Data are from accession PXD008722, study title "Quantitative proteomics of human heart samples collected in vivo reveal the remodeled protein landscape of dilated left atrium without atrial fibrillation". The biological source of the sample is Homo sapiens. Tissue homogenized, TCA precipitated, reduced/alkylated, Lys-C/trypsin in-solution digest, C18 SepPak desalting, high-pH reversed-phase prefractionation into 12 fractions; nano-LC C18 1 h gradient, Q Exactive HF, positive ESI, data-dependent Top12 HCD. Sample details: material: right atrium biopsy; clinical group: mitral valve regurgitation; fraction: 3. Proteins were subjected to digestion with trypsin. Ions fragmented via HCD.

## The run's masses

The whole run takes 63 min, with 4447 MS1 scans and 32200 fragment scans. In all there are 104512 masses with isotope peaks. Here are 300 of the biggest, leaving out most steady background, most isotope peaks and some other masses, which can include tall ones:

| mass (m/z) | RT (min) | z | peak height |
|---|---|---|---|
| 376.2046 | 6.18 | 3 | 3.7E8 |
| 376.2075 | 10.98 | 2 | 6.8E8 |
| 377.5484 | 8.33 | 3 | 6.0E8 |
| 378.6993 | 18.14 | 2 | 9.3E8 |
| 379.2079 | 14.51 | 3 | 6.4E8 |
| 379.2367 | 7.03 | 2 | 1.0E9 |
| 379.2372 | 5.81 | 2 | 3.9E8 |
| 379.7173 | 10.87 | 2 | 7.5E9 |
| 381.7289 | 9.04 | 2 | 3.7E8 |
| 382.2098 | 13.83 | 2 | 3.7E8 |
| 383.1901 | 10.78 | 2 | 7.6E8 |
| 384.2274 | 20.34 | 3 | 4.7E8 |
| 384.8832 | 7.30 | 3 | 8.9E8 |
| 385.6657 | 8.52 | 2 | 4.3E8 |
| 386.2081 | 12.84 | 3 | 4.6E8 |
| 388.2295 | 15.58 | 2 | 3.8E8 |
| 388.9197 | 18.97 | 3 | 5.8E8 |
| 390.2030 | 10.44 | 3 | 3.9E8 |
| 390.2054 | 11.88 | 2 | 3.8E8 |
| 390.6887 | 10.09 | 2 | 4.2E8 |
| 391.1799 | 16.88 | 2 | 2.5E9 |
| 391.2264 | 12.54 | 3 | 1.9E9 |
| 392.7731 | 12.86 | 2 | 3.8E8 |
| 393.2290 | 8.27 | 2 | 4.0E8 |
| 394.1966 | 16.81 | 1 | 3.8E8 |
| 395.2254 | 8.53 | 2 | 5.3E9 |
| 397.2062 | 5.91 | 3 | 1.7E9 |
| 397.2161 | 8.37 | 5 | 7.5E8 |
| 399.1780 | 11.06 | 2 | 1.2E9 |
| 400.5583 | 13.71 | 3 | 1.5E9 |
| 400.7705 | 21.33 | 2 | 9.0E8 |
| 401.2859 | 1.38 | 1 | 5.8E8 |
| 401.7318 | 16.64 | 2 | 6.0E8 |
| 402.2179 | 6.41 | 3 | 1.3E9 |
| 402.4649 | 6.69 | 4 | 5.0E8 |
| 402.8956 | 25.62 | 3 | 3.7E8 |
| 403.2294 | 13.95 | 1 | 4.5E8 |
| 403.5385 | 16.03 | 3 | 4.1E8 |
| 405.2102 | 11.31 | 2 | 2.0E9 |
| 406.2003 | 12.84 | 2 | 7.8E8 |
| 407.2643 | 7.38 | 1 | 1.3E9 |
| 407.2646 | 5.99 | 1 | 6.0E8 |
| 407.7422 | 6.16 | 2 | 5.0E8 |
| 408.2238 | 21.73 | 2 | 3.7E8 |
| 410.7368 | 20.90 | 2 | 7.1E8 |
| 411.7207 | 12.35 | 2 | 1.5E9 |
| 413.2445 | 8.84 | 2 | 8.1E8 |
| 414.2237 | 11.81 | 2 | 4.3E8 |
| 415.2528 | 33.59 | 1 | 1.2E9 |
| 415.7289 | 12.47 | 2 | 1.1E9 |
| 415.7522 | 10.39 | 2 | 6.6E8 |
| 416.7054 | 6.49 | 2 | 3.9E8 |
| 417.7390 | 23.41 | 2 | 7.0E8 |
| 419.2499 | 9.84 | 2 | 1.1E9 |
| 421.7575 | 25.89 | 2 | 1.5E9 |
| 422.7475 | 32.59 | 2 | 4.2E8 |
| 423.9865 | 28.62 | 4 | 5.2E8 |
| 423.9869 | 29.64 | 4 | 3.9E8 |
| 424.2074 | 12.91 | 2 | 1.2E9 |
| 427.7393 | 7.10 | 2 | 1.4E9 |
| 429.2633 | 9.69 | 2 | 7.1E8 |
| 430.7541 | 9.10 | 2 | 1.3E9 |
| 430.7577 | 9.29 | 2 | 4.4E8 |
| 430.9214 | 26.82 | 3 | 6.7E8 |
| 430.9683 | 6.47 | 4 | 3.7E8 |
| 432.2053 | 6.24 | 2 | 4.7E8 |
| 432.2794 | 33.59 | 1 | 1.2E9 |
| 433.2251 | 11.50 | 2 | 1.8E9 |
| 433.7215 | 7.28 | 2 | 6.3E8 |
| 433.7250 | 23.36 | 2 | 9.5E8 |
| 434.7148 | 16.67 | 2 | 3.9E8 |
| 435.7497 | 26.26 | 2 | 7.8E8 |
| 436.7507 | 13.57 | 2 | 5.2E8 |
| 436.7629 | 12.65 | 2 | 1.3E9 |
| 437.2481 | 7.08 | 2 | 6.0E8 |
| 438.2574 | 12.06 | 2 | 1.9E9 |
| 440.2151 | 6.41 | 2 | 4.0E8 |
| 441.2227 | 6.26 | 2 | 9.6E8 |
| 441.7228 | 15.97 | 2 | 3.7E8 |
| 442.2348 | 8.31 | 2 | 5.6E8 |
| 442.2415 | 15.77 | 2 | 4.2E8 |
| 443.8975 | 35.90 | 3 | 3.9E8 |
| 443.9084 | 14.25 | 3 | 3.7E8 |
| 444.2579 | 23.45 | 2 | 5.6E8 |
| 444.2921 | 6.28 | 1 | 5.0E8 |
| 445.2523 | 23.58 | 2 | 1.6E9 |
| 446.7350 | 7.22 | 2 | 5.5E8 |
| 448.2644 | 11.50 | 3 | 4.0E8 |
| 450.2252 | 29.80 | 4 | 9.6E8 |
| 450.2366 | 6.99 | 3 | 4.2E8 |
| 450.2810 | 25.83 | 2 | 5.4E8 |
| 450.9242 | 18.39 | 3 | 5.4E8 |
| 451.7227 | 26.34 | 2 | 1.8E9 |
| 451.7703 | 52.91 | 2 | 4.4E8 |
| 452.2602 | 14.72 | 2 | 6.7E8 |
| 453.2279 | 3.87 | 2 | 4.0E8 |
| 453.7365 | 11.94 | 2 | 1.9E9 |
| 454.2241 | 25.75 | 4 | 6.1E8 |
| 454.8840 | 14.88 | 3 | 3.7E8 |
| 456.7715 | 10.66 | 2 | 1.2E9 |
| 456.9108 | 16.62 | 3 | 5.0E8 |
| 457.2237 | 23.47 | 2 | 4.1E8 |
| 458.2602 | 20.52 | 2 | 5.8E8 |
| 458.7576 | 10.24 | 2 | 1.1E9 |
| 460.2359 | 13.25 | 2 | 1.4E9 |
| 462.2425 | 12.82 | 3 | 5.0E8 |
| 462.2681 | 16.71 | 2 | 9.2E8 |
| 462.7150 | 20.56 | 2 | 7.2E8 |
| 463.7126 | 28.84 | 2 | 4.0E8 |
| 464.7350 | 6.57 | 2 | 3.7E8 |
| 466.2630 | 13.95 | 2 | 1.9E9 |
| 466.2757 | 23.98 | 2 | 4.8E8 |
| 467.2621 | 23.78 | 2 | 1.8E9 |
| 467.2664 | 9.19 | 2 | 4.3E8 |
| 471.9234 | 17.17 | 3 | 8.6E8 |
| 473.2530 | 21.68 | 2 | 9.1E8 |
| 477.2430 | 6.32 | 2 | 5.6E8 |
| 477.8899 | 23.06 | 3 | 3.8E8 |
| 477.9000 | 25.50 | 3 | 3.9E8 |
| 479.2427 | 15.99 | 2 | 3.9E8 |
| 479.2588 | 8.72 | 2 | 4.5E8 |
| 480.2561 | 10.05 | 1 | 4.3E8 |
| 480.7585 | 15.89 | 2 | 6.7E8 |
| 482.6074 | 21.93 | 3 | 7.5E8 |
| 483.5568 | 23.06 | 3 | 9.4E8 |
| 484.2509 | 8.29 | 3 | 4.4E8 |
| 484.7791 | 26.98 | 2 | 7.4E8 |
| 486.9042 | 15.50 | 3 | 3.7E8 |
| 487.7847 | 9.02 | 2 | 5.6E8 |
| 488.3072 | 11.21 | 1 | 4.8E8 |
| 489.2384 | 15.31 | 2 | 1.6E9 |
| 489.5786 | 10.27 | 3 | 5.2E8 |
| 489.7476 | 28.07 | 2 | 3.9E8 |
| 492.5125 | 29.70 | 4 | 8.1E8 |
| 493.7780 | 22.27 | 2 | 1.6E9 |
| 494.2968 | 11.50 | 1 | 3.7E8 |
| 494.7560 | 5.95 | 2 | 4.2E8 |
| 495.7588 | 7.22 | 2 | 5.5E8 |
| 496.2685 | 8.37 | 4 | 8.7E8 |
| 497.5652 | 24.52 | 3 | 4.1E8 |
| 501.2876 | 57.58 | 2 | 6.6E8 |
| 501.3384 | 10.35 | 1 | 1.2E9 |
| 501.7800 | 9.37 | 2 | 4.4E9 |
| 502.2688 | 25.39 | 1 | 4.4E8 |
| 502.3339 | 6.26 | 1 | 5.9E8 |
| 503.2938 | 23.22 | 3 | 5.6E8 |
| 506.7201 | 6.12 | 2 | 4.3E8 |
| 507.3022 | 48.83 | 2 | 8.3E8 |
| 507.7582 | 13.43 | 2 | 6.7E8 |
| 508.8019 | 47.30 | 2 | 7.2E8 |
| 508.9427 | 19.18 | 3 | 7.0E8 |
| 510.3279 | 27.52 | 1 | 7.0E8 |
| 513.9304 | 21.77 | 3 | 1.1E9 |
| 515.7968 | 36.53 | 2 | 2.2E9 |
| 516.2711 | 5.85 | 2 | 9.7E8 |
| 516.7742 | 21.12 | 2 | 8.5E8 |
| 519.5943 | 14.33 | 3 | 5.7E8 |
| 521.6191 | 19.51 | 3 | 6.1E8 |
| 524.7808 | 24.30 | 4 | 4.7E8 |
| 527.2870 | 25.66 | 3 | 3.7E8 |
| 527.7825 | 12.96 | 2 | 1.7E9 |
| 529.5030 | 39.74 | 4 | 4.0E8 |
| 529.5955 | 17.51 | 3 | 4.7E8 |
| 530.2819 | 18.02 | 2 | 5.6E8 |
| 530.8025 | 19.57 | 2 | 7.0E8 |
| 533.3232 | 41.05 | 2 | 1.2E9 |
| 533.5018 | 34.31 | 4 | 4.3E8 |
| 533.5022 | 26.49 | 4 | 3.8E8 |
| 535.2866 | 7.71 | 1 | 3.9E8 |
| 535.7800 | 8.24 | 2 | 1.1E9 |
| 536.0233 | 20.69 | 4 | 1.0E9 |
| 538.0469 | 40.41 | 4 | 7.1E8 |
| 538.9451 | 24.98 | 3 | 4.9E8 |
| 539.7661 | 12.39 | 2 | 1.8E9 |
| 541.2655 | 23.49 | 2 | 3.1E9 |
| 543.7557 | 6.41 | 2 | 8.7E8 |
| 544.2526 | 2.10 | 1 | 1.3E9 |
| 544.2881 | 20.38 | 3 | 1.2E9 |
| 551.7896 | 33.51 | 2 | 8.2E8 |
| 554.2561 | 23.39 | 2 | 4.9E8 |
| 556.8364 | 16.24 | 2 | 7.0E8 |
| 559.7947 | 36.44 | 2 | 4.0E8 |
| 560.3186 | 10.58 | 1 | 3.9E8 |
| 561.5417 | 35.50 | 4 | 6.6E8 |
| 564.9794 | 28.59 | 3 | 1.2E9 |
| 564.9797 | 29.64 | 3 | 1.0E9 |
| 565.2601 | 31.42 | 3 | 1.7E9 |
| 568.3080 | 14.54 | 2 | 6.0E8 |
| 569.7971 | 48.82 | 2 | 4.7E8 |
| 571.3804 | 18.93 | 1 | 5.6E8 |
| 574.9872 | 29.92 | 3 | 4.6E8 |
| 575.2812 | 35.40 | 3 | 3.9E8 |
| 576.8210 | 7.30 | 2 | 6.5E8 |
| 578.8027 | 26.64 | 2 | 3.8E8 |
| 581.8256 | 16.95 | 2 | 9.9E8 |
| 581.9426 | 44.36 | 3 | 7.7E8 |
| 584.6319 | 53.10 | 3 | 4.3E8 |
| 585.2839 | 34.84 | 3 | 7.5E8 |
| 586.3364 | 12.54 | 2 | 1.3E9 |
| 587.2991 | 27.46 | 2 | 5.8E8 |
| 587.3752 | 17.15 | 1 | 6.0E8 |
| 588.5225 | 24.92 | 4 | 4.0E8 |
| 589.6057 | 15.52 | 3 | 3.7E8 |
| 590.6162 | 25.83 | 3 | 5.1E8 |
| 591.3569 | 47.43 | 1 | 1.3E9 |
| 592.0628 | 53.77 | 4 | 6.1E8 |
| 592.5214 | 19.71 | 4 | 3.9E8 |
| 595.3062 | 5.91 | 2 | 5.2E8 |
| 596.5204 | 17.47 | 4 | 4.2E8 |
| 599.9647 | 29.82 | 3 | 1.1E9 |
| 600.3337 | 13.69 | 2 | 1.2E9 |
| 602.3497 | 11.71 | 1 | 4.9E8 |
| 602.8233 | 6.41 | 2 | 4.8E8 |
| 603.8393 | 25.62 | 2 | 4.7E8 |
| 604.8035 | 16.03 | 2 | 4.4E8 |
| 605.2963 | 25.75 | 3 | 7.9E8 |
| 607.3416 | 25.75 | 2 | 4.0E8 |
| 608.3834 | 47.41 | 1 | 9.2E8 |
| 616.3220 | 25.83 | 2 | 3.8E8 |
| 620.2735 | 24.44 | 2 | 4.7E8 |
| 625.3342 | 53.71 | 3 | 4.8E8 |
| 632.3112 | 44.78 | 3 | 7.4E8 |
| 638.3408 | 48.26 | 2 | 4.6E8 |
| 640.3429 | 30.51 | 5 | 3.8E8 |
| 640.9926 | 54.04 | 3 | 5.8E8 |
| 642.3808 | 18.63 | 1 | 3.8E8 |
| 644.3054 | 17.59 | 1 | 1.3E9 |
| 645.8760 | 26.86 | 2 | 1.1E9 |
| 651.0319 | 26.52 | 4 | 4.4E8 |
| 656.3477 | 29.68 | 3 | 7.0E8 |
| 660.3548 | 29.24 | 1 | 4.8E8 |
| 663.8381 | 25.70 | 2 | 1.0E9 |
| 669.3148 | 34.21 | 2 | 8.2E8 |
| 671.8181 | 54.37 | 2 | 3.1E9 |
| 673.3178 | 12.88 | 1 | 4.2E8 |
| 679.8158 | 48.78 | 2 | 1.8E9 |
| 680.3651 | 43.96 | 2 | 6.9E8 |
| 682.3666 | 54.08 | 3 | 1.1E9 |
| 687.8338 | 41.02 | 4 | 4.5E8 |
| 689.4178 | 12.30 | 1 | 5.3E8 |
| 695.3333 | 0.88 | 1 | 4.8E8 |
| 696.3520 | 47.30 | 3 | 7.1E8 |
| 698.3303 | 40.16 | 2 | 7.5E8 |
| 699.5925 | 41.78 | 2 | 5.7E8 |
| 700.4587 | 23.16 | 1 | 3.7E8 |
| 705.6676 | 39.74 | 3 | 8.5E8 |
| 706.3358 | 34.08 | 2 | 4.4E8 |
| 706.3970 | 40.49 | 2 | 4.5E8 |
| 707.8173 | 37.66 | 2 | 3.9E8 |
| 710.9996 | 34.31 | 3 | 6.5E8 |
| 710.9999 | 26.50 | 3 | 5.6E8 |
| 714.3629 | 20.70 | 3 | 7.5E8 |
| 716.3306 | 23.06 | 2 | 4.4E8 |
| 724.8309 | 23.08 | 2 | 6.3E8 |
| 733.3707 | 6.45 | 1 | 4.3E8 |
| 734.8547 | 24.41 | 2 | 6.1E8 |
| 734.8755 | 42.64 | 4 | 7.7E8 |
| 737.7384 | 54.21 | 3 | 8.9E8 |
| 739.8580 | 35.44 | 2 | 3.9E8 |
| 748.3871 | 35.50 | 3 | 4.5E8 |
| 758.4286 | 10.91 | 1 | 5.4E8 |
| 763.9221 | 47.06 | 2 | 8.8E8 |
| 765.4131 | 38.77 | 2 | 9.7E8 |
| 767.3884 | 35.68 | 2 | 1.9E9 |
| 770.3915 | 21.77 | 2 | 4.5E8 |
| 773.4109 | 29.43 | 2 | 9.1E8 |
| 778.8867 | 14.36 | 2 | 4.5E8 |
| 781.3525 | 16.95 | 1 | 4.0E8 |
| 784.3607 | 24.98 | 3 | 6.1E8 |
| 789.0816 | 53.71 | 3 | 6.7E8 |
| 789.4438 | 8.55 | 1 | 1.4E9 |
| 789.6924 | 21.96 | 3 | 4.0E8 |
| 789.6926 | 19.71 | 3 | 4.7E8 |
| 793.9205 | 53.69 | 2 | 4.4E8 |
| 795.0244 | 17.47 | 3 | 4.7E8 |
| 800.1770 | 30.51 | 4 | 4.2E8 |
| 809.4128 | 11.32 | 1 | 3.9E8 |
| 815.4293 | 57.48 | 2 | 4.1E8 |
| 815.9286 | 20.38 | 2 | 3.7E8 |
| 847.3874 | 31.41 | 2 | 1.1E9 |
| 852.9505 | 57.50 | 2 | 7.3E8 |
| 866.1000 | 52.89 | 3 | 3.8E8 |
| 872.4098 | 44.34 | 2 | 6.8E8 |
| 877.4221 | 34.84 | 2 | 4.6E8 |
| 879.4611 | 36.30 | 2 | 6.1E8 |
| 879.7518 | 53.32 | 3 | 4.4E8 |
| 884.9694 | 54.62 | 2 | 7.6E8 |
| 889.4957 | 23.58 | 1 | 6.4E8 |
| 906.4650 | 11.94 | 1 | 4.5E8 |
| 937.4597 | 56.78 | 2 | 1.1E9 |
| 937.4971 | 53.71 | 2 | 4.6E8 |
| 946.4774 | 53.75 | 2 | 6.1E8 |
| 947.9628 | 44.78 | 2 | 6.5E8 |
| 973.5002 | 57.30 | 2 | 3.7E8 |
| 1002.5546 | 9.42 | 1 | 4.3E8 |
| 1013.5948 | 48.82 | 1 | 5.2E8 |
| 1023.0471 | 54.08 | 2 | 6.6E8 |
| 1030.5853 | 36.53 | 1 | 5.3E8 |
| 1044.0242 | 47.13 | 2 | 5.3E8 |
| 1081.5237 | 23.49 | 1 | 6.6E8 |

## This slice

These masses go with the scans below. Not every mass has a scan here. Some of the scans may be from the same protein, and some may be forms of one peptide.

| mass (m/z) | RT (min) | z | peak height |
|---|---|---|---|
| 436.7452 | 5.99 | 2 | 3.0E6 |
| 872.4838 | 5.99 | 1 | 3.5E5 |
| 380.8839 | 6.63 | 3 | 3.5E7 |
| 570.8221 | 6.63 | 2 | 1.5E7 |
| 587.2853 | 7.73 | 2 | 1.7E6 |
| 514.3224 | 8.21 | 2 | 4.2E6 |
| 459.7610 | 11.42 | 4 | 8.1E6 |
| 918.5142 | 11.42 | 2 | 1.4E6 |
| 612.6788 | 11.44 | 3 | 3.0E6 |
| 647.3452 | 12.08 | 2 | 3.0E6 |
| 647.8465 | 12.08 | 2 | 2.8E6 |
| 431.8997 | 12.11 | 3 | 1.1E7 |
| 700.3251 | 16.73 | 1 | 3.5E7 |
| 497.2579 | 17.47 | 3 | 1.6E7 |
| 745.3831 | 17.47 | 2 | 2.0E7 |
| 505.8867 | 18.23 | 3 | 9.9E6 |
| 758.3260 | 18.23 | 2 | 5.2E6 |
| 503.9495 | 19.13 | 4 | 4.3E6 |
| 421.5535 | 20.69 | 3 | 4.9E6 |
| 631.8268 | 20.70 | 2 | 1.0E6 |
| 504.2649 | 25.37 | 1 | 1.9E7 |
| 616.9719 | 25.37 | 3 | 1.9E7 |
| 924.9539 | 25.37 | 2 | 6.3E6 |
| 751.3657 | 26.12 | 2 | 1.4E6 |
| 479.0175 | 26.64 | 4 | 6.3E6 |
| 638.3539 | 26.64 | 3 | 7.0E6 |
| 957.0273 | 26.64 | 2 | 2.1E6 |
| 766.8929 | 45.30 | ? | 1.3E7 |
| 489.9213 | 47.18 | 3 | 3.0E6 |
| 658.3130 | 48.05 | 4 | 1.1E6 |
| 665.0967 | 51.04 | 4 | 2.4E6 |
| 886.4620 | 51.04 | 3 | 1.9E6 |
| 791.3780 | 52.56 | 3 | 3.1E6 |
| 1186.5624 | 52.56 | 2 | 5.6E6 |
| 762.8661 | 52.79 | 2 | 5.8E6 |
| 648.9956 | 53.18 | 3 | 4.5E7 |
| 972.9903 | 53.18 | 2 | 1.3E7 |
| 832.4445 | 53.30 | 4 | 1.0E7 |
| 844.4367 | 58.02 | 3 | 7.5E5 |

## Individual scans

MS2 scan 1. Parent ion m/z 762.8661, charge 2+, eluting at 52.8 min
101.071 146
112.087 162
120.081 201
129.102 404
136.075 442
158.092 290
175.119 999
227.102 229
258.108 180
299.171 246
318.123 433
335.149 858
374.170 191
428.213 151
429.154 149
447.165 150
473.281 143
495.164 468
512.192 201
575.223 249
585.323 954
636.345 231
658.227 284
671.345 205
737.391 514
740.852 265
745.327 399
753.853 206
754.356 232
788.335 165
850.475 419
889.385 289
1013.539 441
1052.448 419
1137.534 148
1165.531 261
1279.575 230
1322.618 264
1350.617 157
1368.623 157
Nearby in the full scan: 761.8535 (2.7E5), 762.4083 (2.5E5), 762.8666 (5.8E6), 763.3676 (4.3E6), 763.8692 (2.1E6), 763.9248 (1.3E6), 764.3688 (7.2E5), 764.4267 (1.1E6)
Sequence: C[Pyro-carbamidomethyl]PDRYLTYLNAR (0.70)
Protein: Choline transporter-like protein 2 (SLC44A2, Q8IWA5), if the peptide is right
Annotation: 112.09: imm(R-17), 136.08: imm(Y), 158.09: y1-17, 175.12: y1, 299.17: internal-LNA, 473.28: y4, 495.16: b4-17, 512.19: b4, 585.32: y9^2, 636.35: y5, 658.23: b5-17, 737.39: y6, 753.85: p-18^2, 754.36: p-17^2, 788.34: b6, 850.48: y7, 889.39: b7, 1013.54: y8, 1052.45: b8, 1137.53: a9, 1165.53: b9, 1279.58: b10, 1322.62: a11, 1350.62: b11

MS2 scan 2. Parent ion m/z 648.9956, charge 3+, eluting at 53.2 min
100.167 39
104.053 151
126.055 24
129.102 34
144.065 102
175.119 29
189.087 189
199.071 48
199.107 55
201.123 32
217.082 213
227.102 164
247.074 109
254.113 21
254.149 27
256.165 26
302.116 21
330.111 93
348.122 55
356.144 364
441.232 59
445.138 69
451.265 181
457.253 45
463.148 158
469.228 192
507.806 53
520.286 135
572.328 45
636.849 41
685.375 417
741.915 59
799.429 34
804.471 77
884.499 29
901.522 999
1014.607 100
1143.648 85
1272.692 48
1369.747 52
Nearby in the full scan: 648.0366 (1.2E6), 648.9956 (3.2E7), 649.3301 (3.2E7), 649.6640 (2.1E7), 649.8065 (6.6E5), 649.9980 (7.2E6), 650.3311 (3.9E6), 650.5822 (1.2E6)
Sequence: DTMDLPEELPGVKPFTR (0.99)
Protein: Methylmalonyl-CoA mutase, mitochondrial (MMUT, P22033)
Annotation: 104.05: imm(M), 175.12: y1, 189.09: a2, 199.07: b2-18, 199.11: internal-PE-28, 217.08: b2, 227.10: internal-PE, 247.07: internal-MD, 254.15: internal-PGV, 330.11: b3-18, 348.12: b3, 356.14: internal-PEE, 445.14: b4-18, 451.27: y8^2, 463.15: b4, 469.23: internal-LPEE, 507.81: y9^2, 520.29: y4, 572.33: y10^2, 636.85: y11^2, 685.38: y12^2, 741.92: y13^2, 799.43: y14^2, 804.47: y7, 884.50: y8-17, 901.52: y8, 1014.61: y9, 1143.65: y10, 1272.69: y11, 1369.75: y12

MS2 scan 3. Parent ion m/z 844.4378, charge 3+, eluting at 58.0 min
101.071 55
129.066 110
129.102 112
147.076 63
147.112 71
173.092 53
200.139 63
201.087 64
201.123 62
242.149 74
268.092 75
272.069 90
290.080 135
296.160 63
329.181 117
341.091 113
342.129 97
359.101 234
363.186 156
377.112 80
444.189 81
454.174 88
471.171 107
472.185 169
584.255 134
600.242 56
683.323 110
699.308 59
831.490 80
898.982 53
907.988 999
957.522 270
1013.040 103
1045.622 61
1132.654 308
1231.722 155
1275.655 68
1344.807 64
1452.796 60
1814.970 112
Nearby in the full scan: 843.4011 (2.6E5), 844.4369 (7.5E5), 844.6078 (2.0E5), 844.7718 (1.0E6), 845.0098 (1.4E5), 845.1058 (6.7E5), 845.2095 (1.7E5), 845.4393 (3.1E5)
Sequence: EC[Carbamidomethyl]SLQVPEDELVSTLKQLVSEK (0.99)
Protein: Ubiquitin-like protein 4A (UBL4A, P11441)
Annotation: 101.07: imm(Q), 129.10: y1-18, 147.11: y1, 173.09: y3-18^2, 201.12: internal-SL, 242.15: internal-LQ, 272.07: b2-18, 290.08: b2, 329.18: internal-SLQ, 342.13: internal-PED, 359.10: b3-18, 363.19: y3, 377.11: b3, 471.17: internal-PEDE, 472.19: b4-18, 584.26: internal-PEDEL, 600.24: b5-18, 683.32: internal-PEDELV, 699.31: b6-18, 831.49: y7, 898.98: y16-18^2, 907.99: y16^2, 957.52: y17^2, 1013.04: y18-17^2, 1045.62: y9, 1132.65: y10, 1231.72: y11, 1344.81: y12, 1814.97: y16

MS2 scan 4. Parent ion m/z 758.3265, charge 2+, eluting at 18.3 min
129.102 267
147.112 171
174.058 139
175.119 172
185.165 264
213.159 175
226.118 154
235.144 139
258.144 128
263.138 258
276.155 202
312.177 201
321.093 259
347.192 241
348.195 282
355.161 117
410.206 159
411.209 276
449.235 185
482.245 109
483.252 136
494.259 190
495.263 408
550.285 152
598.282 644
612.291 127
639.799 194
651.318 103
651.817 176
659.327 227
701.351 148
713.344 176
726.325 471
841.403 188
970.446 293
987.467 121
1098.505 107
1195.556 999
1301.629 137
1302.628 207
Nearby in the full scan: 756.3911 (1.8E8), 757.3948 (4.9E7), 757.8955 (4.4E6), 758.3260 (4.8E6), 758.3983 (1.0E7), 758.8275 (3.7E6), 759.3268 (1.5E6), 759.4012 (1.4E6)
Sequence: [Acetyl]-MM[Oxidation]PQEQYTHHR (0.85); [Acetyl]-M[Oxidation]MPQEQYTHHR (0.15)
The peaks do not settle the modification site.
Protein: Isoform 2 of Delta-sarcoglycan (SGCD, Q92629-2) (or a close relative)
Annotation, taking the likeliest candidate: 174.06: b1, 175.12: y1, 312.18: y2, 321.09: b2, 355.16: internal-PQE, 449.24: y3, 550.29: y4, 598.28: y9^2, 713.34: y5, 726.33: p-64^2, 841.40: y6, 970.45: y7, 1098.51: y8, 1195.56: y9

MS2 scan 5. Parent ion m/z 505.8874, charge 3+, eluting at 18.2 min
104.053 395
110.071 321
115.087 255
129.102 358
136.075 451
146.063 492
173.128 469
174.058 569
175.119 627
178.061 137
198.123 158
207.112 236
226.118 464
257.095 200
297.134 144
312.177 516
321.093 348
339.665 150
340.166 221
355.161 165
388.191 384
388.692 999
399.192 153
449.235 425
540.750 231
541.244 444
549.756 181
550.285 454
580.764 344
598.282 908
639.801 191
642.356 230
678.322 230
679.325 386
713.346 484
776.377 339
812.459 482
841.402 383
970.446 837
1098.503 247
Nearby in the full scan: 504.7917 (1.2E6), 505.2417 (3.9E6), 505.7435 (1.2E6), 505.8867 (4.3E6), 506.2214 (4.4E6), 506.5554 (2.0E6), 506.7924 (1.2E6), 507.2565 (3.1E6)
The same neutral mass as scan 4, in a different charge state and at about the same time. The peaks in common include that scan's y2, y3, y4, y5, y6, y7, y8 and y9^2.
Sequence: [Acetyl]-MM[Oxidation]PQEQYTHHR (0.90); [Acetyl]-M[Oxidation]MPQEQYTHHR (0.10)
The peaks do not settle the modification site.
Protein: Isoform 2 of Delta-sarcoglycan (SGCD, Q92629-2) (or a close relative)
Annotation, taking the likeliest candidate: 104.05: imm(M), 110.07: imm(H), 136.08: imm(Y), 146.06: a1, 174.06: b1, 175.12: y1, 198.12: internal-PQ-28, 226.12: internal-PQ, 257.10: b2-64, 312.18: y2, 321.09: b2, 355.16: internal-PQE, 399.19: y9^3, 449.24: y3, 540.75: y8-18^2, 541.24: y8-17^2, 549.76: y8^2, 550.29: y4, 598.28: y9^2, 713.35: y5, 841.40: y6, 970.45: y7, 1098.50: y8

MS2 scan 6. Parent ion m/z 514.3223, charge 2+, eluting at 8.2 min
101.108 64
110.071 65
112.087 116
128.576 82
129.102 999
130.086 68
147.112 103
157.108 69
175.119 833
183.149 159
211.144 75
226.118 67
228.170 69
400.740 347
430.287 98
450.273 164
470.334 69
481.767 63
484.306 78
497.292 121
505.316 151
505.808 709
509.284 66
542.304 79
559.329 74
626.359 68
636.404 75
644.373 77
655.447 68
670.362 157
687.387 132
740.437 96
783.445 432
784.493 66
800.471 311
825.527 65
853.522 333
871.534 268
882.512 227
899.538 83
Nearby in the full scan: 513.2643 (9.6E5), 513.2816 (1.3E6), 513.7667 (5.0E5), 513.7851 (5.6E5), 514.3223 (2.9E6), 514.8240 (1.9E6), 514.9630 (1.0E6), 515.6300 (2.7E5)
Sequence: KVLQEVRR (0.99)
Protein: Thiol S-methyltransferase TMT1B (TMT1B, Q6UX53)
Annotation: 101.11: a1, 112.09: imm(R-17), 157.11: y1-18, 175.12: y1, 211.14: b2-17, 228.17: b2, 400.74: y6^2, 430.29: y3, 450.27: y7^2, 505.32: p-18^2, 505.81: p-17^2, 542.30: y4-17, 559.33: y4, 670.36: y5-17, 687.39: y5, 783.45: y6-17, 800.47: y6, 825.53: a7, 853.52: b7, 882.51: y7-17, 899.54: y7

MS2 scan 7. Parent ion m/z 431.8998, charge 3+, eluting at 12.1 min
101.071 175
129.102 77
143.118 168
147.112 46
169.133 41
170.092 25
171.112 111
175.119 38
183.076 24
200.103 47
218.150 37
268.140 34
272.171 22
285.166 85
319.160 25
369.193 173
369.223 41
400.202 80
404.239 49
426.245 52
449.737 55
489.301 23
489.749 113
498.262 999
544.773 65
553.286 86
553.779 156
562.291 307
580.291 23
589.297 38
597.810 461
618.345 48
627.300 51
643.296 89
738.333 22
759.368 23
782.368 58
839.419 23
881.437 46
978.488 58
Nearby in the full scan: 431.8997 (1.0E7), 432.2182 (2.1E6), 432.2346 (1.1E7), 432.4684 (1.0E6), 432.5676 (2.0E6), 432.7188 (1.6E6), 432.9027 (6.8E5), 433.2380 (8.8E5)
Sequence: VAQPVRGC[Carbamidomethyl]GPPR (0.99)
Protein: Thyroid receptor-interacting protein 6 (TRIP6, Q15654)
Annotation: 101.07: imm(Q), 143.12: a2, 171.11: b2, 175.12: y1, 200.10: internal-AQ, 272.17: y2, 369.22: y3, 400.20: y7^2, 426.25: y4, 449.74: y8^2, 489.75: y9-17^2, 498.26: y9^2, 553.78: y10-17^2, 562.29: y10^2, 589.30: y11-17^2, 597.81: y11^2, 627.30: internal-PVRGC[Carbamidomethyl]G, 643.30: y6, 782.37: y7-17, 881.44: y8-17, 978.49: y9-17

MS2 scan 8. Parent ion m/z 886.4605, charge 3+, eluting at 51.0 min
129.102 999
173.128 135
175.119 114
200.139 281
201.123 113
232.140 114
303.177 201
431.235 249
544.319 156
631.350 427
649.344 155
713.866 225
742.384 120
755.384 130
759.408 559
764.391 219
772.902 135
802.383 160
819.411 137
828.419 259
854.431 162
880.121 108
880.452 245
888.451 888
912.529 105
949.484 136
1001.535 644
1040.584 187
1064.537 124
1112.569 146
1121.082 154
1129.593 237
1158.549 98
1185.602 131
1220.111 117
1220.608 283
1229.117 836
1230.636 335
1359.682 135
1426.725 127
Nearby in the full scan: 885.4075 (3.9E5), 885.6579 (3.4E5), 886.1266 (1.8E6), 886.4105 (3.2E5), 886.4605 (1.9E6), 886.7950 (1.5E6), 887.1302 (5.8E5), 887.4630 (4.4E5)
Sequence: AKSELNRLQQEETQLEQSIQAGR selected as M+1 (0.99)
Protein: Epidermal growth factor receptor substrate 15-like 1 (EPS15L1, Q9UBC2)
Annotation: 173.13: internal-SI-28, 175.12: y1, 200.14: b2, 201.12: internal-SI, 232.14: y2, 303.18: y3, 431.24: y4, 544.32: y5, 631.35: y6, 649.34: b11^2, 713.87: b12^2, 742.38: y7-17, 755.38: b13-18^2, 759.41: y7, 764.39: b13^2, 819.41: b14-18^2, 828.42: b14^2, 880.12: p-18^3, 880.45: p-17^3, 888.45: y8, 912.53: b8, 949.48: b16^2, 1001.54: y9, 1040.58: b9, 1064.54: y18^2, 1112.57: y10-17, 1121.08: y19^2, 1129.59: y10, 1185.60: y20^2, 1220.11: y21-18^2, 1220.61: y21-17^2, 1229.12: y21^2, 1230.64: y11, 1359.68: y12, 1426.73: b12

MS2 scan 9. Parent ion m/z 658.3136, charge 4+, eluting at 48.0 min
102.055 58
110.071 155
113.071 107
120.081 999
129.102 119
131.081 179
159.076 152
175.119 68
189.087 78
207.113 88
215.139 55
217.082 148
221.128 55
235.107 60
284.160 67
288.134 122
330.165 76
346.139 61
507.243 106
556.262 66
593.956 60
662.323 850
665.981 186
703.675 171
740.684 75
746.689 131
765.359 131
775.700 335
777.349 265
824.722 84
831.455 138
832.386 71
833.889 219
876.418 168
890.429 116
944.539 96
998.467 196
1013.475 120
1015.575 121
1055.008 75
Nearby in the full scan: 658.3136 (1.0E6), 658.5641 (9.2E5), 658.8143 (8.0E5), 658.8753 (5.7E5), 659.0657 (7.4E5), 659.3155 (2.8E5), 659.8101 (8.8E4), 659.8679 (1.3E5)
Sequence: GTFSQ[Deamidated]LSELHC[Carbamidomethyl]DKLHVDPENFR (0.50); GTFSQLSELHC[Carbamidomethyl]DKLHVDPENFR selected as M+1 (0.45)
The extra dalton could be deamidation or an isotope peak.
Protein: Hemoglobin subunit delta (HBD, P02042) (or a close relative)
Annotation, taking the likeliest candidate: 102.06: imm(E), 110.07: imm(H), 120.08: imm(F), 131.08: a2, 159.08: b2, 175.12: y1, 189.09: internal-SQ[Deamidated]-28, 207.11: internal-FS-28, 217.08: internal-SQ[Deamidated], 235.11: internal-FS, 288.13: b3-18, 330.17: internal-SQ[Deamidated]L, 507.24: y8^2, 556.26: y13^3, 593.96: y14^3, 662.32: y5, 665.98: y16^3, 703.68: y17^3, 746.69: y18^3, 765.36: y12^2, 775.70: y19^3, 777.35: y6, 824.72: y20^3, 833.89: y13^2, 876.42: y7, 890.43: y14^2, 998.47: y16^2, 1013.48: y8, 1055.01: y17^2

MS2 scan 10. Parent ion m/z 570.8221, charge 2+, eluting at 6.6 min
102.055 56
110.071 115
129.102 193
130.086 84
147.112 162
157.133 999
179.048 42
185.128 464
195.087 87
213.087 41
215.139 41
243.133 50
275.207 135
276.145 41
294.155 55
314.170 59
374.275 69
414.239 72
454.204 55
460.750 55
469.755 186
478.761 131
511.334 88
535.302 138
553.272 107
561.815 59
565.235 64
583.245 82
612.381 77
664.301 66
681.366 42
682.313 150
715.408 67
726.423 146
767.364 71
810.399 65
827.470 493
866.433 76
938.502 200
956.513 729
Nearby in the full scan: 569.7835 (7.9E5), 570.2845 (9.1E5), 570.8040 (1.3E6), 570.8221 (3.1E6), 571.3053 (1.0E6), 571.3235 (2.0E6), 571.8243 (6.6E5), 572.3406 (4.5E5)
Sequence: ALETNTHVKK (0.99)
Protein: Tropomodulin-2 (TMOD2, Q9NZR1)
Annotation: 102.06: imm(E), 110.07: imm(H), 129.10: y1-18, 130.09: y1-17, 147.11: y1, 157.13: a2, 185.13: b2, 215.14: internal-LE-28, 243.13: internal-LE, 275.21: y2, 314.17: b3, 374.28: y3, 414.24: y7^2, 454.20: internal-TNTH, 469.76: y8-18^2, 478.76: y8^2, 511.33: y4, 535.30: y9^2, 561.82: p-18^2, 612.38: y5, 726.42: y6, 767.36: b7, 827.47: y7, 866.43: b8, 938.50: y8-18, 956.51: y8

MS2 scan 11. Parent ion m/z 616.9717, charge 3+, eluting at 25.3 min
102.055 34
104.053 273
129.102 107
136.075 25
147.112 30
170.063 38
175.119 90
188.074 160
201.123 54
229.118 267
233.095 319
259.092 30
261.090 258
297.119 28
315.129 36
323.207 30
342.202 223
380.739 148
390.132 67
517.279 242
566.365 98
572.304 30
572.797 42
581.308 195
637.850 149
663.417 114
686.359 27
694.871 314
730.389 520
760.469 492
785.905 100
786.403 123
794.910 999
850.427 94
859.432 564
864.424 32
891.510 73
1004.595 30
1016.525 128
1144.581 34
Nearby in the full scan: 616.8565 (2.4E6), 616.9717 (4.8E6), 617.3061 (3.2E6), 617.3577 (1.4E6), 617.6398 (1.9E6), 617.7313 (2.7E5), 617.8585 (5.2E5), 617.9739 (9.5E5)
Sequence: MEEANIQPNRVTYQR (0.99)
Protein: Leucine-rich PPR motif-containing protein, mitochondrial (LRPPRC, P42704)
Annotation: 102.06: imm(E), 104.05: imm(M), 136.08: imm(Y), 175.12: y1, 201.12: internal-VT, 233.10: a2, 259.09: internal-EE, 261.09: b2, 297.12: internal-EAN-18, 315.13: internal-EAN, 390.13: b3, 517.28: y8^2, 572.30: y9-18^2, 572.80: y9-17^2, 581.31: y9^2, 637.85: y10^2, 686.36: y11-17^2, 694.87: y11^2, 730.39: y12^2, 785.91: y13-18^2, 786.40: y13-17^2, 794.91: y13^2, 850.43: y14-18^2, 859.43: y14^2, 1016.53: y8-17, 1144.58: y9-17
Apparently also in the isolation window: VEIMPPPPKPK [z=2] - 147.11: y1, 229.12: b2, 342.20: b3, 566.37: y5, 663.42: y6, 760.47: y7, 891.51: y8, 1004.60: y9

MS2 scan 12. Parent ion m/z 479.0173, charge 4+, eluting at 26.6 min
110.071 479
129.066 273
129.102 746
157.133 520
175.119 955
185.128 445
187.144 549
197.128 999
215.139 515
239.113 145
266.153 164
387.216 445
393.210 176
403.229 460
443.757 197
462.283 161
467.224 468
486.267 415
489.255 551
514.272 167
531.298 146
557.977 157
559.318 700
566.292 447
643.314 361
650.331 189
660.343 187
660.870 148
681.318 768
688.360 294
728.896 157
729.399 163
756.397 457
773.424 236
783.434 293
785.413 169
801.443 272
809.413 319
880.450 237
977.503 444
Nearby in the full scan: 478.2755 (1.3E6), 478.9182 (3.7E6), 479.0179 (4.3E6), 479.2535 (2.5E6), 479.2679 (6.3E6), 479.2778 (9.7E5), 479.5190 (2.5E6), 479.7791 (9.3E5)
Sequence: EITIHTKLPAKDVYER (0.99)
Protein: Podocalyxin (PODXL, O00592)
Annotation: 110.07: imm(H), 175.12: y1, 215.14: a2, 239.11: internal-HT, 403.23: b7-18^2, 467.22: y3, 486.27: y12^3, 489.26: y8^2, 566.29: y4, 681.32: y5, 728.90: y12^2, 729.40: y12^2 iso1, 809.41: y6, 880.45: y7, 977.50: y8
Apparently also in the isolation window: M[Oxidation]FVKGAPEGVIDR [z=3] - 559.32: y5, 650.33: b6, 688.36: y6, 785.41: y7

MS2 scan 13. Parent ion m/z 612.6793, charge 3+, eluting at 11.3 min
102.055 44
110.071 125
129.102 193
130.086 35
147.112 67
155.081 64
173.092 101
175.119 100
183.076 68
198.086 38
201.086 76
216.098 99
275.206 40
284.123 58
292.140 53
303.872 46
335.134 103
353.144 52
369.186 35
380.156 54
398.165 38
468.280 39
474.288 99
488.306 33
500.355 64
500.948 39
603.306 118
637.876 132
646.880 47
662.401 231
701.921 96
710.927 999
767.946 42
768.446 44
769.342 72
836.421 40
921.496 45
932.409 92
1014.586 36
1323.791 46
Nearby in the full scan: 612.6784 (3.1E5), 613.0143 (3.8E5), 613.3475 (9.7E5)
Sequence: EATNPPVIQEEKPKKK (0.99)
Protein: Protein disulfide-isomerase A3 (PDIA3, P30101)
Annotation: 102.06: a1, 129.10: y1-18, 130.09: y1-17, 147.11: y1, 173.09: a2, 183.08: b2-18, 198.09: internal-TN-18, 201.09: b2, 216.10: internal-TN, 275.21: y2, 284.12: b3-18, 398.17: b4-18, 500.36: y4, 662.40: y11^2, 701.92: y12-18^2, 710.93: y12^2, 767.95: y13^2, 768.45: y13^2 iso1, 1014.59: y8, 1323.79: y11

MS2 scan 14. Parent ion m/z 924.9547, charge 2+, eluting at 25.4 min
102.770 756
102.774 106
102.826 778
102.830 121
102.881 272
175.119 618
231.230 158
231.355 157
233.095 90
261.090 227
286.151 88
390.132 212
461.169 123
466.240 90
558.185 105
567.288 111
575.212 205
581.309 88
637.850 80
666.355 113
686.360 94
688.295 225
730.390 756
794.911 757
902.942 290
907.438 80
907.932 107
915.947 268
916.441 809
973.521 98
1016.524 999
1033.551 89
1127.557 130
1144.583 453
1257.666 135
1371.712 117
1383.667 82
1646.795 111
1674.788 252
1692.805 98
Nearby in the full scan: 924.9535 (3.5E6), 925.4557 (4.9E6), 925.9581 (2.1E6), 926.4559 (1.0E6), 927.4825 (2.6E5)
Same neutral mass as scan 11, in a different charge state and at about the same time. Recurring here: scan 11's b2, b3, y1, y9^2, y10^2, y12^2 and y13^2.
Sequence: MEEANIQPNRVTYQR (0.99)
Protein: Leucine-rich PPR motif-containing protein, mitochondrial (LRPPRC, P42704)
Annotation: 175.12: y1, 233.10: a2, 261.09: b2, 286.15: y2-17, 390.13: b3, 461.17: b4, 466.24: y3, 558.19: b5-17, 567.29: y4, 575.21: b5, 581.31: y9^2, 637.85: y10^2, 666.36: y5, 686.36: y11-17^2, 688.30: b6, 730.39: y12^2, 794.91: y13^2, 915.95: p-18^2, 916.44: p-17^2, 1016.52: y8-17, 1033.55: y8, 1144.58: y9-17, 1257.67: y10-17, 1371.71: y11-17, 1383.67: b12, 1646.80: a14, 1674.79: b14

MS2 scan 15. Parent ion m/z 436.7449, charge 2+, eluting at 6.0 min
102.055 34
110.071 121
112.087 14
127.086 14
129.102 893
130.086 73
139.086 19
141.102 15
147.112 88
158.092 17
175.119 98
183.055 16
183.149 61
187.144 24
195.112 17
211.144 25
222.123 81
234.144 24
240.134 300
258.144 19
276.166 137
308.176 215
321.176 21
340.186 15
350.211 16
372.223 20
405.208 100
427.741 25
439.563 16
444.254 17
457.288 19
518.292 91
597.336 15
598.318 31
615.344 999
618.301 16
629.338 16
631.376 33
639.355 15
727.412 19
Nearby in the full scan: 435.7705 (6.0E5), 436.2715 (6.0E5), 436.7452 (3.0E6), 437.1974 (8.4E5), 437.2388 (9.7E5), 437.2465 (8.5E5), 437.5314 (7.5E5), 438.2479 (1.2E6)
Sequence: EKPIETR (0.90)
Protein: Tropomodulin-2 (TMOD2, Q9NZR1) (or a close relative)
Annotation: 102.06: a1, 112.09: imm(R-17), 158.09: y1-17, 175.12: y1, 183.15: internal-PI-28, 211.14: internal-PI, 240.13: b2-18, 258.14: b2, 276.17: y2, 308.18: y5^2, 340.19: internal-PIE, 372.22: y6^2, 405.21: y3, 427.74: p-18^2, 518.29: y4, 598.32: y5-17, 615.34: y5

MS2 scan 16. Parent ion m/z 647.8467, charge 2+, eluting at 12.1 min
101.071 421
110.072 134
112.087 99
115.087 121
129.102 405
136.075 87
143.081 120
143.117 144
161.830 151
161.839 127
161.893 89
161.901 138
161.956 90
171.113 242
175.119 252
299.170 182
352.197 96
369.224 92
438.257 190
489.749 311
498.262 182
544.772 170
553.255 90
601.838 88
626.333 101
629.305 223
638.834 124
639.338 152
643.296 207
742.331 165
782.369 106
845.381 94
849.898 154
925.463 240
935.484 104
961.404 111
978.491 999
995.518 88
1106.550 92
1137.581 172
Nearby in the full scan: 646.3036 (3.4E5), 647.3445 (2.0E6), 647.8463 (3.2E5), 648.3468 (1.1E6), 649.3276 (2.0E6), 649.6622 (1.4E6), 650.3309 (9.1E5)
Sequence: VAQPVRGC[Carbamidomethyl]GPPR selected as M+1 (0.85)
Protein: Thyroid receptor-interacting protein 6 (TRIP6, Q15654)
Annotation: 101.07: imm(Q), 112.09: imm(R-17), 143.12: a2, 171.11: b2, 175.12: y1, 299.17: b3, 352.20: y3-17, 369.22: y3, 489.75: y9-17^2, 498.26: y9^2, 638.83: p-17^2, 639.34: p-17^2 iso1, 643.30: y6, 782.37: y7-17, 925.46: b9, 978.49: y9-17, 995.52: y9, 1106.55: y10-17

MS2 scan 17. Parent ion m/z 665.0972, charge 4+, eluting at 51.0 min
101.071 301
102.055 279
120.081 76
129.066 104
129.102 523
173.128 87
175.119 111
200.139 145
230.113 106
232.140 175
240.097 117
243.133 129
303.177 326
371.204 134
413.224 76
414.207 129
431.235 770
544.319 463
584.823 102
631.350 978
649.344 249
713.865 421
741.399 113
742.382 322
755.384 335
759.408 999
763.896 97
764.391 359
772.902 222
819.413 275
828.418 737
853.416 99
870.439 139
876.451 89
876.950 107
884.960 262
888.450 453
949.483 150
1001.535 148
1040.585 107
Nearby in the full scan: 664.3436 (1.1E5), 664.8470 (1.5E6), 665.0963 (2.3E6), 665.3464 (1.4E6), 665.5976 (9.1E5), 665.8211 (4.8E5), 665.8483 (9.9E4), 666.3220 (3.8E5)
Sequence: AKSELNRLQQEETQLEQSIQAGR selected as M+1 (0.99)
Protein: Epidermal growth factor receptor substrate 15-like 1 (EPS15L1, Q9UBC2)
Annotation: 101.07: imm(Q), 102.06: imm(E), 129.07: internal-AG, 175.12: y1, 200.14: b2, 230.11: internal-TQ, 232.14: y2, 243.13: internal-EL, 303.18: y3, 371.20: y7-18^2, 413.22: y4-18, 414.21: y4-17, 431.24: y4, 544.32: y5, 584.82: b10^2, 631.35: y6, 649.34: b11^2, 713.87: b12^2, 741.40: y7-18, 742.38: y7-17, 755.38: b13-18^2, 759.41: y7, 764.39: b13^2, 819.41: b14-18^2, 828.42: b14^2, 870.44: y8-18, 876.45: b15-17^2, 876.95: b15-17^2 iso1, 884.96: b15^2, 888.45: y8, 949.48: b16^2, 1001.54: y9, 1040.59: b9

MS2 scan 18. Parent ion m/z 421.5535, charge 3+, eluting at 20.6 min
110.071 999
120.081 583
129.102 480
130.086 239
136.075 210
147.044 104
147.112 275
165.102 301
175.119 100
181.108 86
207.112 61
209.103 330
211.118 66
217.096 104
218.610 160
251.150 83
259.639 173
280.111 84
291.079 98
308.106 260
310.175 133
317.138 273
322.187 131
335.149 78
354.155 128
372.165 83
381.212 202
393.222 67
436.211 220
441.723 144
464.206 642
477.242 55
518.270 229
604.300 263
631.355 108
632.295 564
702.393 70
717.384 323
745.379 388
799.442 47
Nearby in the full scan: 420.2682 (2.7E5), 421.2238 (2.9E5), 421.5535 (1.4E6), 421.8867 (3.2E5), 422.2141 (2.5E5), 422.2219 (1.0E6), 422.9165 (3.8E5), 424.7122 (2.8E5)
Sequence: RC[Carbamidomethyl]FPAIHAYK (0.99)
Protein: Choline transporter-like protein 2 (SLC44A2, Q8IWA5)
Annotation: 110.07: imm(H), 120.08: imm(F), 129.10: y1-18, 130.09: y1-17, 136.08: imm(Y), 147.11: y1, 181.11: internal-HA-28, 209.10: internal-HA, 251.15: internal-IH, 259.64: y4^2, 280.11: internal-C[Carbamidomethyl]F-28, 308.11: internal-C[Carbamidomethyl]F, 310.18: y2, 317.14: b2, 322.19: internal-AIH, 372.17: internal-HAY, 381.21: y3, 393.22: internal-AIHA, 436.21: a3, 441.72: b7^2, 464.21: b3, 477.24: b8^2, 518.27: y4, 604.30: a5, 631.36: y5, 632.30: b5, 702.39: y6, 717.38: a6, 745.38: b6, 799.44: y7

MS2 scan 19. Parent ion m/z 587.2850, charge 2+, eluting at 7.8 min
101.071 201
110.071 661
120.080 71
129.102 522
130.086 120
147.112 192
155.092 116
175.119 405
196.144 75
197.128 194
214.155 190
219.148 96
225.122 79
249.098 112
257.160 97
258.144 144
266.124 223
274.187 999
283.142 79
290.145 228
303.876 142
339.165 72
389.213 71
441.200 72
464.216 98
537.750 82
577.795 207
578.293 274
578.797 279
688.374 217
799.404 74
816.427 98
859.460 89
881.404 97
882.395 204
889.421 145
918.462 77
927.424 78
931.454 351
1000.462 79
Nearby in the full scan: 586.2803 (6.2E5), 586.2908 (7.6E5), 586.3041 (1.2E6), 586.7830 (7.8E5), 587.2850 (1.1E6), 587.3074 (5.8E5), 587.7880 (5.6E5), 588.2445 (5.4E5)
Sequence: VFGEHKAN[Deamidated]DR (0.55)
Protein: Methylmalonyl-CoA mutase, mitochondrial (MMUT, P22033), if the peptide is right
Annotation: 110.07: imm(H), 120.08: imm(F), 175.12: y1, 219.15: a2, 290.15: y2, 464.22: y8^2, 537.75: y9^2, 927.42: y8

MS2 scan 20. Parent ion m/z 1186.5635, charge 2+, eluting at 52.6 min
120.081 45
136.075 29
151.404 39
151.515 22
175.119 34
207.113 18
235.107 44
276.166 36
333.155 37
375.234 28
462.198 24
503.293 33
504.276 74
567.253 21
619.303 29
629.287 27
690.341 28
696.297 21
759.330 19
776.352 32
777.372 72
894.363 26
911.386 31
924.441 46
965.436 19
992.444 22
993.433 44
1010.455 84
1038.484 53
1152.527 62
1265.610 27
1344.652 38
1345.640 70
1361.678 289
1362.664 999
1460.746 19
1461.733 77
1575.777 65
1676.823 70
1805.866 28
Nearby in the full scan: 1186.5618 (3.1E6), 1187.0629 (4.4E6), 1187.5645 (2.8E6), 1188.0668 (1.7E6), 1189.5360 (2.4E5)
Sequence: YAFGQETNVPLNNFSADQ[Deamidated]VTR (0.98)
Protein: NADH dehydrogenase [ubiquinone] 1 alpha subcomplex subunit 2 (NDUFA2, O43678)
Annotation: 120.08: imm(F), 136.08: imm(Y), 175.12: y1, 207.11: a2, 235.11: b2, 276.17: y2, 333.16: internal-FGQ, 375.23: y3, 462.20: internal-FGQE, 504.28: y4, 567.25: b5, 619.30: y5, 690.34: y6, 696.30: b6, 777.37: y7, 894.36: b8-17, 911.39: b8, 924.44: y8, 992.44: b9-18, 993.43: b9-17, 1010.46: b9, 1038.48: y9, 1152.53: y10, 1265.61: y11, 1344.65: y12-18, 1345.64: y12-17, 1362.66: y12, 1461.73: y13, 1575.78: y14, 1676.82: y15, 1805.87: y16

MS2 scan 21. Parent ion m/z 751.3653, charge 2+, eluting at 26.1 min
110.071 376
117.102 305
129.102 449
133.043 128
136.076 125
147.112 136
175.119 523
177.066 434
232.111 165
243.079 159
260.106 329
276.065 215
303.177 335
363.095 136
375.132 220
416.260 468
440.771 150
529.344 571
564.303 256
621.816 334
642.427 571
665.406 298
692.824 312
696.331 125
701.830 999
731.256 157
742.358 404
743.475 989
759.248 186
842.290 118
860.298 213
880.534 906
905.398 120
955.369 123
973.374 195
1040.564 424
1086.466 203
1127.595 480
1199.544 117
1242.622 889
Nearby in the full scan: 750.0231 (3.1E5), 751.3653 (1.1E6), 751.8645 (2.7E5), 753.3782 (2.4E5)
Sequence: VC[Carbamidomethyl]DSC[Carbamidomethyl]HTLLLQR (0.99)
Protein: RUN and FYVE domain-containing protein 1 (RUFY1, Q96T51)
Annotation: 110.07: imm(H), 133.04: imm(C(cam)), 175.12: y1, 232.11: a2, 260.11: b2, 276.07: internal-C[Carbamidomethyl]D, 303.18: y2, 363.10: internal-C[Carbamidomethyl]DS, 375.13: b3, 416.26: y3, 440.77: y7^2, 529.34: y4, 564.30: y9^2, 621.82: y10^2, 642.43: y5, 692.82: y11-18^2, 701.83: y11^2, 731.26: a6, 742.36: p-18^2, 743.48: y6, 759.25: b6, 842.29: b7-18, 860.30: b7, 880.53: y7, 955.37: b8-18, 1040.56: y8, 1086.47: b9, 1127.60: y9, 1199.54: b10, 1242.62: y10

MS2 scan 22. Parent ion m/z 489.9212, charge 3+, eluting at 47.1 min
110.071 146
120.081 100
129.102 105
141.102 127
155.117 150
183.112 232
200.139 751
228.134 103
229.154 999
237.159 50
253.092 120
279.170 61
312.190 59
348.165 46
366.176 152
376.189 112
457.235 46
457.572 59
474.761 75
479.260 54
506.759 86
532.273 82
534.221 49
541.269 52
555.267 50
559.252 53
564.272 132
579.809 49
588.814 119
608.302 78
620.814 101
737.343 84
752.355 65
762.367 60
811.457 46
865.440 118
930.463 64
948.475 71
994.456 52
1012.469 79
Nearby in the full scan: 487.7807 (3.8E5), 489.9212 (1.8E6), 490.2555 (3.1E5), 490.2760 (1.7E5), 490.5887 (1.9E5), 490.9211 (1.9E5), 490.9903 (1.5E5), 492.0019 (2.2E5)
Sequence: none found

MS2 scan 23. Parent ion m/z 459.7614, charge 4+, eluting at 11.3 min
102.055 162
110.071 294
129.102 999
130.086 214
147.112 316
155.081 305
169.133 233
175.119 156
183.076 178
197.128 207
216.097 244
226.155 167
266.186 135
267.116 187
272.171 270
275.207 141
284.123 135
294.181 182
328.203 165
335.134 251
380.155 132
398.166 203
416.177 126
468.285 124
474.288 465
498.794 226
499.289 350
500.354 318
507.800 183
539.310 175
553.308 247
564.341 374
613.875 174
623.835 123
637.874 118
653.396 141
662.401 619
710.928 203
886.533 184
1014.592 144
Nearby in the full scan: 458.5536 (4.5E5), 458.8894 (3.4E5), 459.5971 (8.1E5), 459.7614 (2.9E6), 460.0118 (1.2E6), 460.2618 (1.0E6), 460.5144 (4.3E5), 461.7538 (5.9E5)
The same neutral mass as scan 13, at another charge and at about the same time. The peaks in common include that scan's y1, y2, y4, y8, y11^2 and y12^2.
Sequence: EATNPPVIQEEKPKKK (0.99)
Protein: Protein disulfide-isomerase A3 (PDIA3, P30101)
Annotation: 102.06: a1, 129.10: y1-18, 130.09: y1-17, 147.11: y1, 169.13: internal-PV-28, 183.08: b2-18, 197.13: internal-PV, 216.10: internal-TN, 226.16: internal-KP, 275.21: y2, 284.12: b3-18, 294.18: internal-PPV, 398.17: b4-18, 416.18: b4, 474.29: y12^3, 498.79: y8-18^2, 499.29: y8-17^2, 500.35: y4, 507.80: y8^2, 564.34: y9^2, 613.88: y10^2, 653.40: y11-18^2, 662.40: y11^2, 710.93: y12^2, 886.53: y7, 1014.59: y8

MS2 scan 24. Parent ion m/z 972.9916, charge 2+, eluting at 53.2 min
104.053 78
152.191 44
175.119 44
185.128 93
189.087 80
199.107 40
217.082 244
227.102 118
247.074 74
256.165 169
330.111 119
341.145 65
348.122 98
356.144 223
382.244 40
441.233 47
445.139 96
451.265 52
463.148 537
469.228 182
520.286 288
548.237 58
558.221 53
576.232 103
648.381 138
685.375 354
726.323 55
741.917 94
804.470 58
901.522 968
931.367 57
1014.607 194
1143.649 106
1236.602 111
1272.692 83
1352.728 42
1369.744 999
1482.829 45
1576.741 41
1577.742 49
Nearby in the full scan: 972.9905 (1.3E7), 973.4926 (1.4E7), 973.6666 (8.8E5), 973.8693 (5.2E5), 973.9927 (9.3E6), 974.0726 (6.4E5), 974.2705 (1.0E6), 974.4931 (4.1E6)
The same neutral mass as scan 2, at another charge and at about the same time. Shared peaks include scan 2's y8, y8^2, y9, y10, y11, y12, y12^2 and y13^2.
Sequence: DTMDLPEELPGVKPFTR (0.99)
Protein: Methylmalonyl-CoA mutase, mitochondrial (MMUT, P22033)
Annotation: 104.05: imm(M), 175.12: y1, 189.09: a2, 199.11: internal-PE-28, 217.08: b2, 227.10: internal-PE, 247.07: internal-MD, 330.11: b3-18, 348.12: b3, 356.14: internal-PEE, 382.24: internal-PGVK, 445.14: b4-18, 451.27: y8^2, 463.15: b4, 469.23: internal-LPEE, 520.29: y4, 548.24: a5, 558.22: b5-18, 576.23: b5, 648.38: y5, 685.38: y12^2, 741.92: y13^2, 804.47: y7, 901.52: y8, 931.37: b8, 1014.61: y9, 1143.65: y10, 1272.69: y11, 1352.73: y12-17, 1369.74: y12, 1482.83: y13

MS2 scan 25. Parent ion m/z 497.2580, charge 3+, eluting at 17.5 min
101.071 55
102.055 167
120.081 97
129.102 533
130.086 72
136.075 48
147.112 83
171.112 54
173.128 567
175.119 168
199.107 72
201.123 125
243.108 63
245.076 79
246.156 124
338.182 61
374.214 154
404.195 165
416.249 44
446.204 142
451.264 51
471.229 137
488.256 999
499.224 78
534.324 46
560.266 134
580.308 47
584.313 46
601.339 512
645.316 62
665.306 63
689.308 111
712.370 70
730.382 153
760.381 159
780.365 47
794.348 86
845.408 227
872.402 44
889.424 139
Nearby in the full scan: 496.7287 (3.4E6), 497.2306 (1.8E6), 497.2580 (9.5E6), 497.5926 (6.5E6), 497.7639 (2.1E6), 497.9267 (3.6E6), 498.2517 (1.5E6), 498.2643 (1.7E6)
Sequence: SLKSTQDEINQAR (0.99)
Protein: Epidermal growth factor receptor substrate 15-like 1 (EPS15L1, Q9UBC2)
Annotation: 101.07: imm(Q), 102.06: imm(E), 173.13: a2, 175.12: y1, 201.12: b2, 243.11: internal-NQ, 245.08: internal-DE, 246.16: y2, 374.21: y3, 416.25: b4, 471.23: y4-17, 488.26: y4, 584.31: y5-17, 601.34: y5, 712.37: y6-18, 730.38: y6, 760.38: b7, 845.41: y7, 872.40: b8-17, 889.42: b8

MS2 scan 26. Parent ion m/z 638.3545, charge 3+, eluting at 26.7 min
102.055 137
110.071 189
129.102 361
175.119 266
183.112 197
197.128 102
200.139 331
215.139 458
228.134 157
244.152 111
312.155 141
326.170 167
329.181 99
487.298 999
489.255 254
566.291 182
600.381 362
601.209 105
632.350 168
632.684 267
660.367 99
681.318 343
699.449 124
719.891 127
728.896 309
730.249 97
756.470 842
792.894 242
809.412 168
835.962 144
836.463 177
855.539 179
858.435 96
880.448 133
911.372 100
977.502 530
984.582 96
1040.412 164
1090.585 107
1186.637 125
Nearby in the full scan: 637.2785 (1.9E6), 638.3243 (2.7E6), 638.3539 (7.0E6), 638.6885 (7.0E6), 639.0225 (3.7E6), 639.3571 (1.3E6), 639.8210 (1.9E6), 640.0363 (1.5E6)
Same neutral mass as scan 12, at another charge and at about the same time. The peaks in common include scan 12's y1, y4, y5, y6, y7, y8, y8^2 and y12^2.
Sequence: EITIHTKLPAKDVYER (0.99)
Protein: Podocalyxin (PODXL, O00592)
Annotation: 102.06: a1, 110.07: imm(H), 175.12: y1, 200.14: internal-AK, 215.14: a2, 326.17: b3-18, 489.26: y8^2, 566.29: y4, 632.35: p-18^3, 632.68: p-18^3 iso1, 660.37: y11^2, 681.32: y5, 719.89: y12-18^2, 728.90: y12^2, 809.41: y6, 835.96: y14^2, 836.46: y14^2 iso1, 880.45: y7, 977.50: y8, 1090.59: y9

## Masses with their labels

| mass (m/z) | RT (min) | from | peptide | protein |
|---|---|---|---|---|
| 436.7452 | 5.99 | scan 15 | EKPIETR | TMOD2 (or a close relative) |
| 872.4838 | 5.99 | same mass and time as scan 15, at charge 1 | EKPIETR | TMOD2 (or a close relative) |
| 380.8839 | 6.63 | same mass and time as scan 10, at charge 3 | ALETNTHVKK | TMOD2 |
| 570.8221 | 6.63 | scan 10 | ALETNTHVKK | TMOD2 |
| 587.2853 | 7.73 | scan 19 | VFGEHKAN[Deamidated]DR (uncertain) | MMUT, if the peptide is right |
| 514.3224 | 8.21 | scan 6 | KVLQEVRR | TMT1B |
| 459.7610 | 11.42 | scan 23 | EATNPPVIQEEKPKKK | PDIA3 |
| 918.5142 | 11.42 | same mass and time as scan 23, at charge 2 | EATNPPVIQEEKPKKK | PDIA3 |
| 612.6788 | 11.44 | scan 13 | EATNPPVIQEEKPKKK | PDIA3 |
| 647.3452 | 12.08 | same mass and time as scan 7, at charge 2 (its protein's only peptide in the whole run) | VAQPVRGC[Carbamidomethyl]GPPR | TRIP6 (rests on one peptide) |
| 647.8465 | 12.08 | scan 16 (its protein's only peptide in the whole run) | VAQPVRGC[Carbamidomethyl]GPPR selected as M+1 | TRIP6 (rests on one peptide) |
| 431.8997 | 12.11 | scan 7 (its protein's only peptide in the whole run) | VAQPVRGC[Carbamidomethyl]GPPR | TRIP6 (rests on one peptide) |
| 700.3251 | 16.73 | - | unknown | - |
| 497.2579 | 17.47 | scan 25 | SLKSTQDEINQAR | EPS15L1 |
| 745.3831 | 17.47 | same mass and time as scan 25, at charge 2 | SLKSTQDEINQAR | EPS15L1 |
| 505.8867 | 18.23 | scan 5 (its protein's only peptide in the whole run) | [Acetyl]-MM[Oxidation]PQEQYTHHR (site uncertain) | SGCD (or a close relative) (rests on one peptide) |
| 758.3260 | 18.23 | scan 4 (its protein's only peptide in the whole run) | [Acetyl]-MM[Oxidation]PQEQYTHHR (site uncertain) | SGCD (or a close relative) (rests on one peptide) |
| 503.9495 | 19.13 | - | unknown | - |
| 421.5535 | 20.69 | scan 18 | RC[Carbamidomethyl]FPAIHAYK | SLC44A2 |
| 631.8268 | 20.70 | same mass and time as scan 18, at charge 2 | RC[Carbamidomethyl]FPAIHAYK | SLC44A2 |
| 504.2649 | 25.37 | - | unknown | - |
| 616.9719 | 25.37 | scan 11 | MEEANIQPNRVTYQR | LRPPRC |
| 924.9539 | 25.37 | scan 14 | MEEANIQPNRVTYQR | LRPPRC |
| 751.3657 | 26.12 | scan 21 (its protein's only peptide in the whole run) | VC[Carbamidomethyl]DSC[Carbamidomethyl]HTLLLQR | RUFY1 (rests on one peptide) |
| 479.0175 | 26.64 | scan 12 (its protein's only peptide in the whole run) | EITIHTKLPAKDVYER | PODXL (rests on one peptide) |
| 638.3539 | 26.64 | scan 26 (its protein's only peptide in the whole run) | EITIHTKLPAKDVYER | PODXL (rests on one peptide) |
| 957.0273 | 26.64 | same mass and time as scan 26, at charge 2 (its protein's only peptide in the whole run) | EITIHTKLPAKDVYER | PODXL (rests on one peptide) |
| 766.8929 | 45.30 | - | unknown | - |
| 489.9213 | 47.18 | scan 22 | unknown | - |
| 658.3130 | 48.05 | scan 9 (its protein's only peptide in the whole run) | GTFSQ[Deamidated]LSELHC[Carbamidomethyl]DKLHVDPENFR (uncertain) | HBD (or a close relative) (rests on one peptide) |
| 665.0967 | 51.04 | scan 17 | AKSELNRLQQEETQLEQSIQAGR selected as M+1 | EPS15L1 |
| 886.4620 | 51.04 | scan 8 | AKSELNRLQQEETQLEQSIQAGR selected as M+1 | EPS15L1 |
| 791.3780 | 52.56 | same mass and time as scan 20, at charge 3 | YAFGQETNVPLNNFSADQ[Deamidated]VTR | NDUFA2 |
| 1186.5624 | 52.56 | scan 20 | YAFGQETNVPLNNFSADQ[Deamidated]VTR | NDUFA2 |
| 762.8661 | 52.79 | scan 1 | C[Pyro-carbamidomethyl]PDRYLTYLNAR (uncertain) | SLC44A2, if the peptide is right |
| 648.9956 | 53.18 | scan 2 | DTMDLPEELPGVKPFTR | MMUT |
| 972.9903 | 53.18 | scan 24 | DTMDLPEELPGVKPFTR | MMUT |
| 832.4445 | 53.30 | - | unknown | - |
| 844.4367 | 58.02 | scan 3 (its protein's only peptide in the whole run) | EC[Carbamidomethyl]SLQVPEDELVSTLKQLVSEK | UBL4A (rests on one peptide) |

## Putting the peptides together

- Scans 8, 17 and 25: 2 peptides of Epidermal growth factor receptor substrate 15-like 1 (EPS15L1, Q9UBC2). These scans cover residues 501-523 and 532-544 of its 864 residues.
- Scans 10 and 15: 2 peptides of Tropomodulin-2 (TMOD2, Q9NZR1). These scans cover residues 102-108 and 221-230 of its 351 residues. 1 of the peptides could also come from a close relative.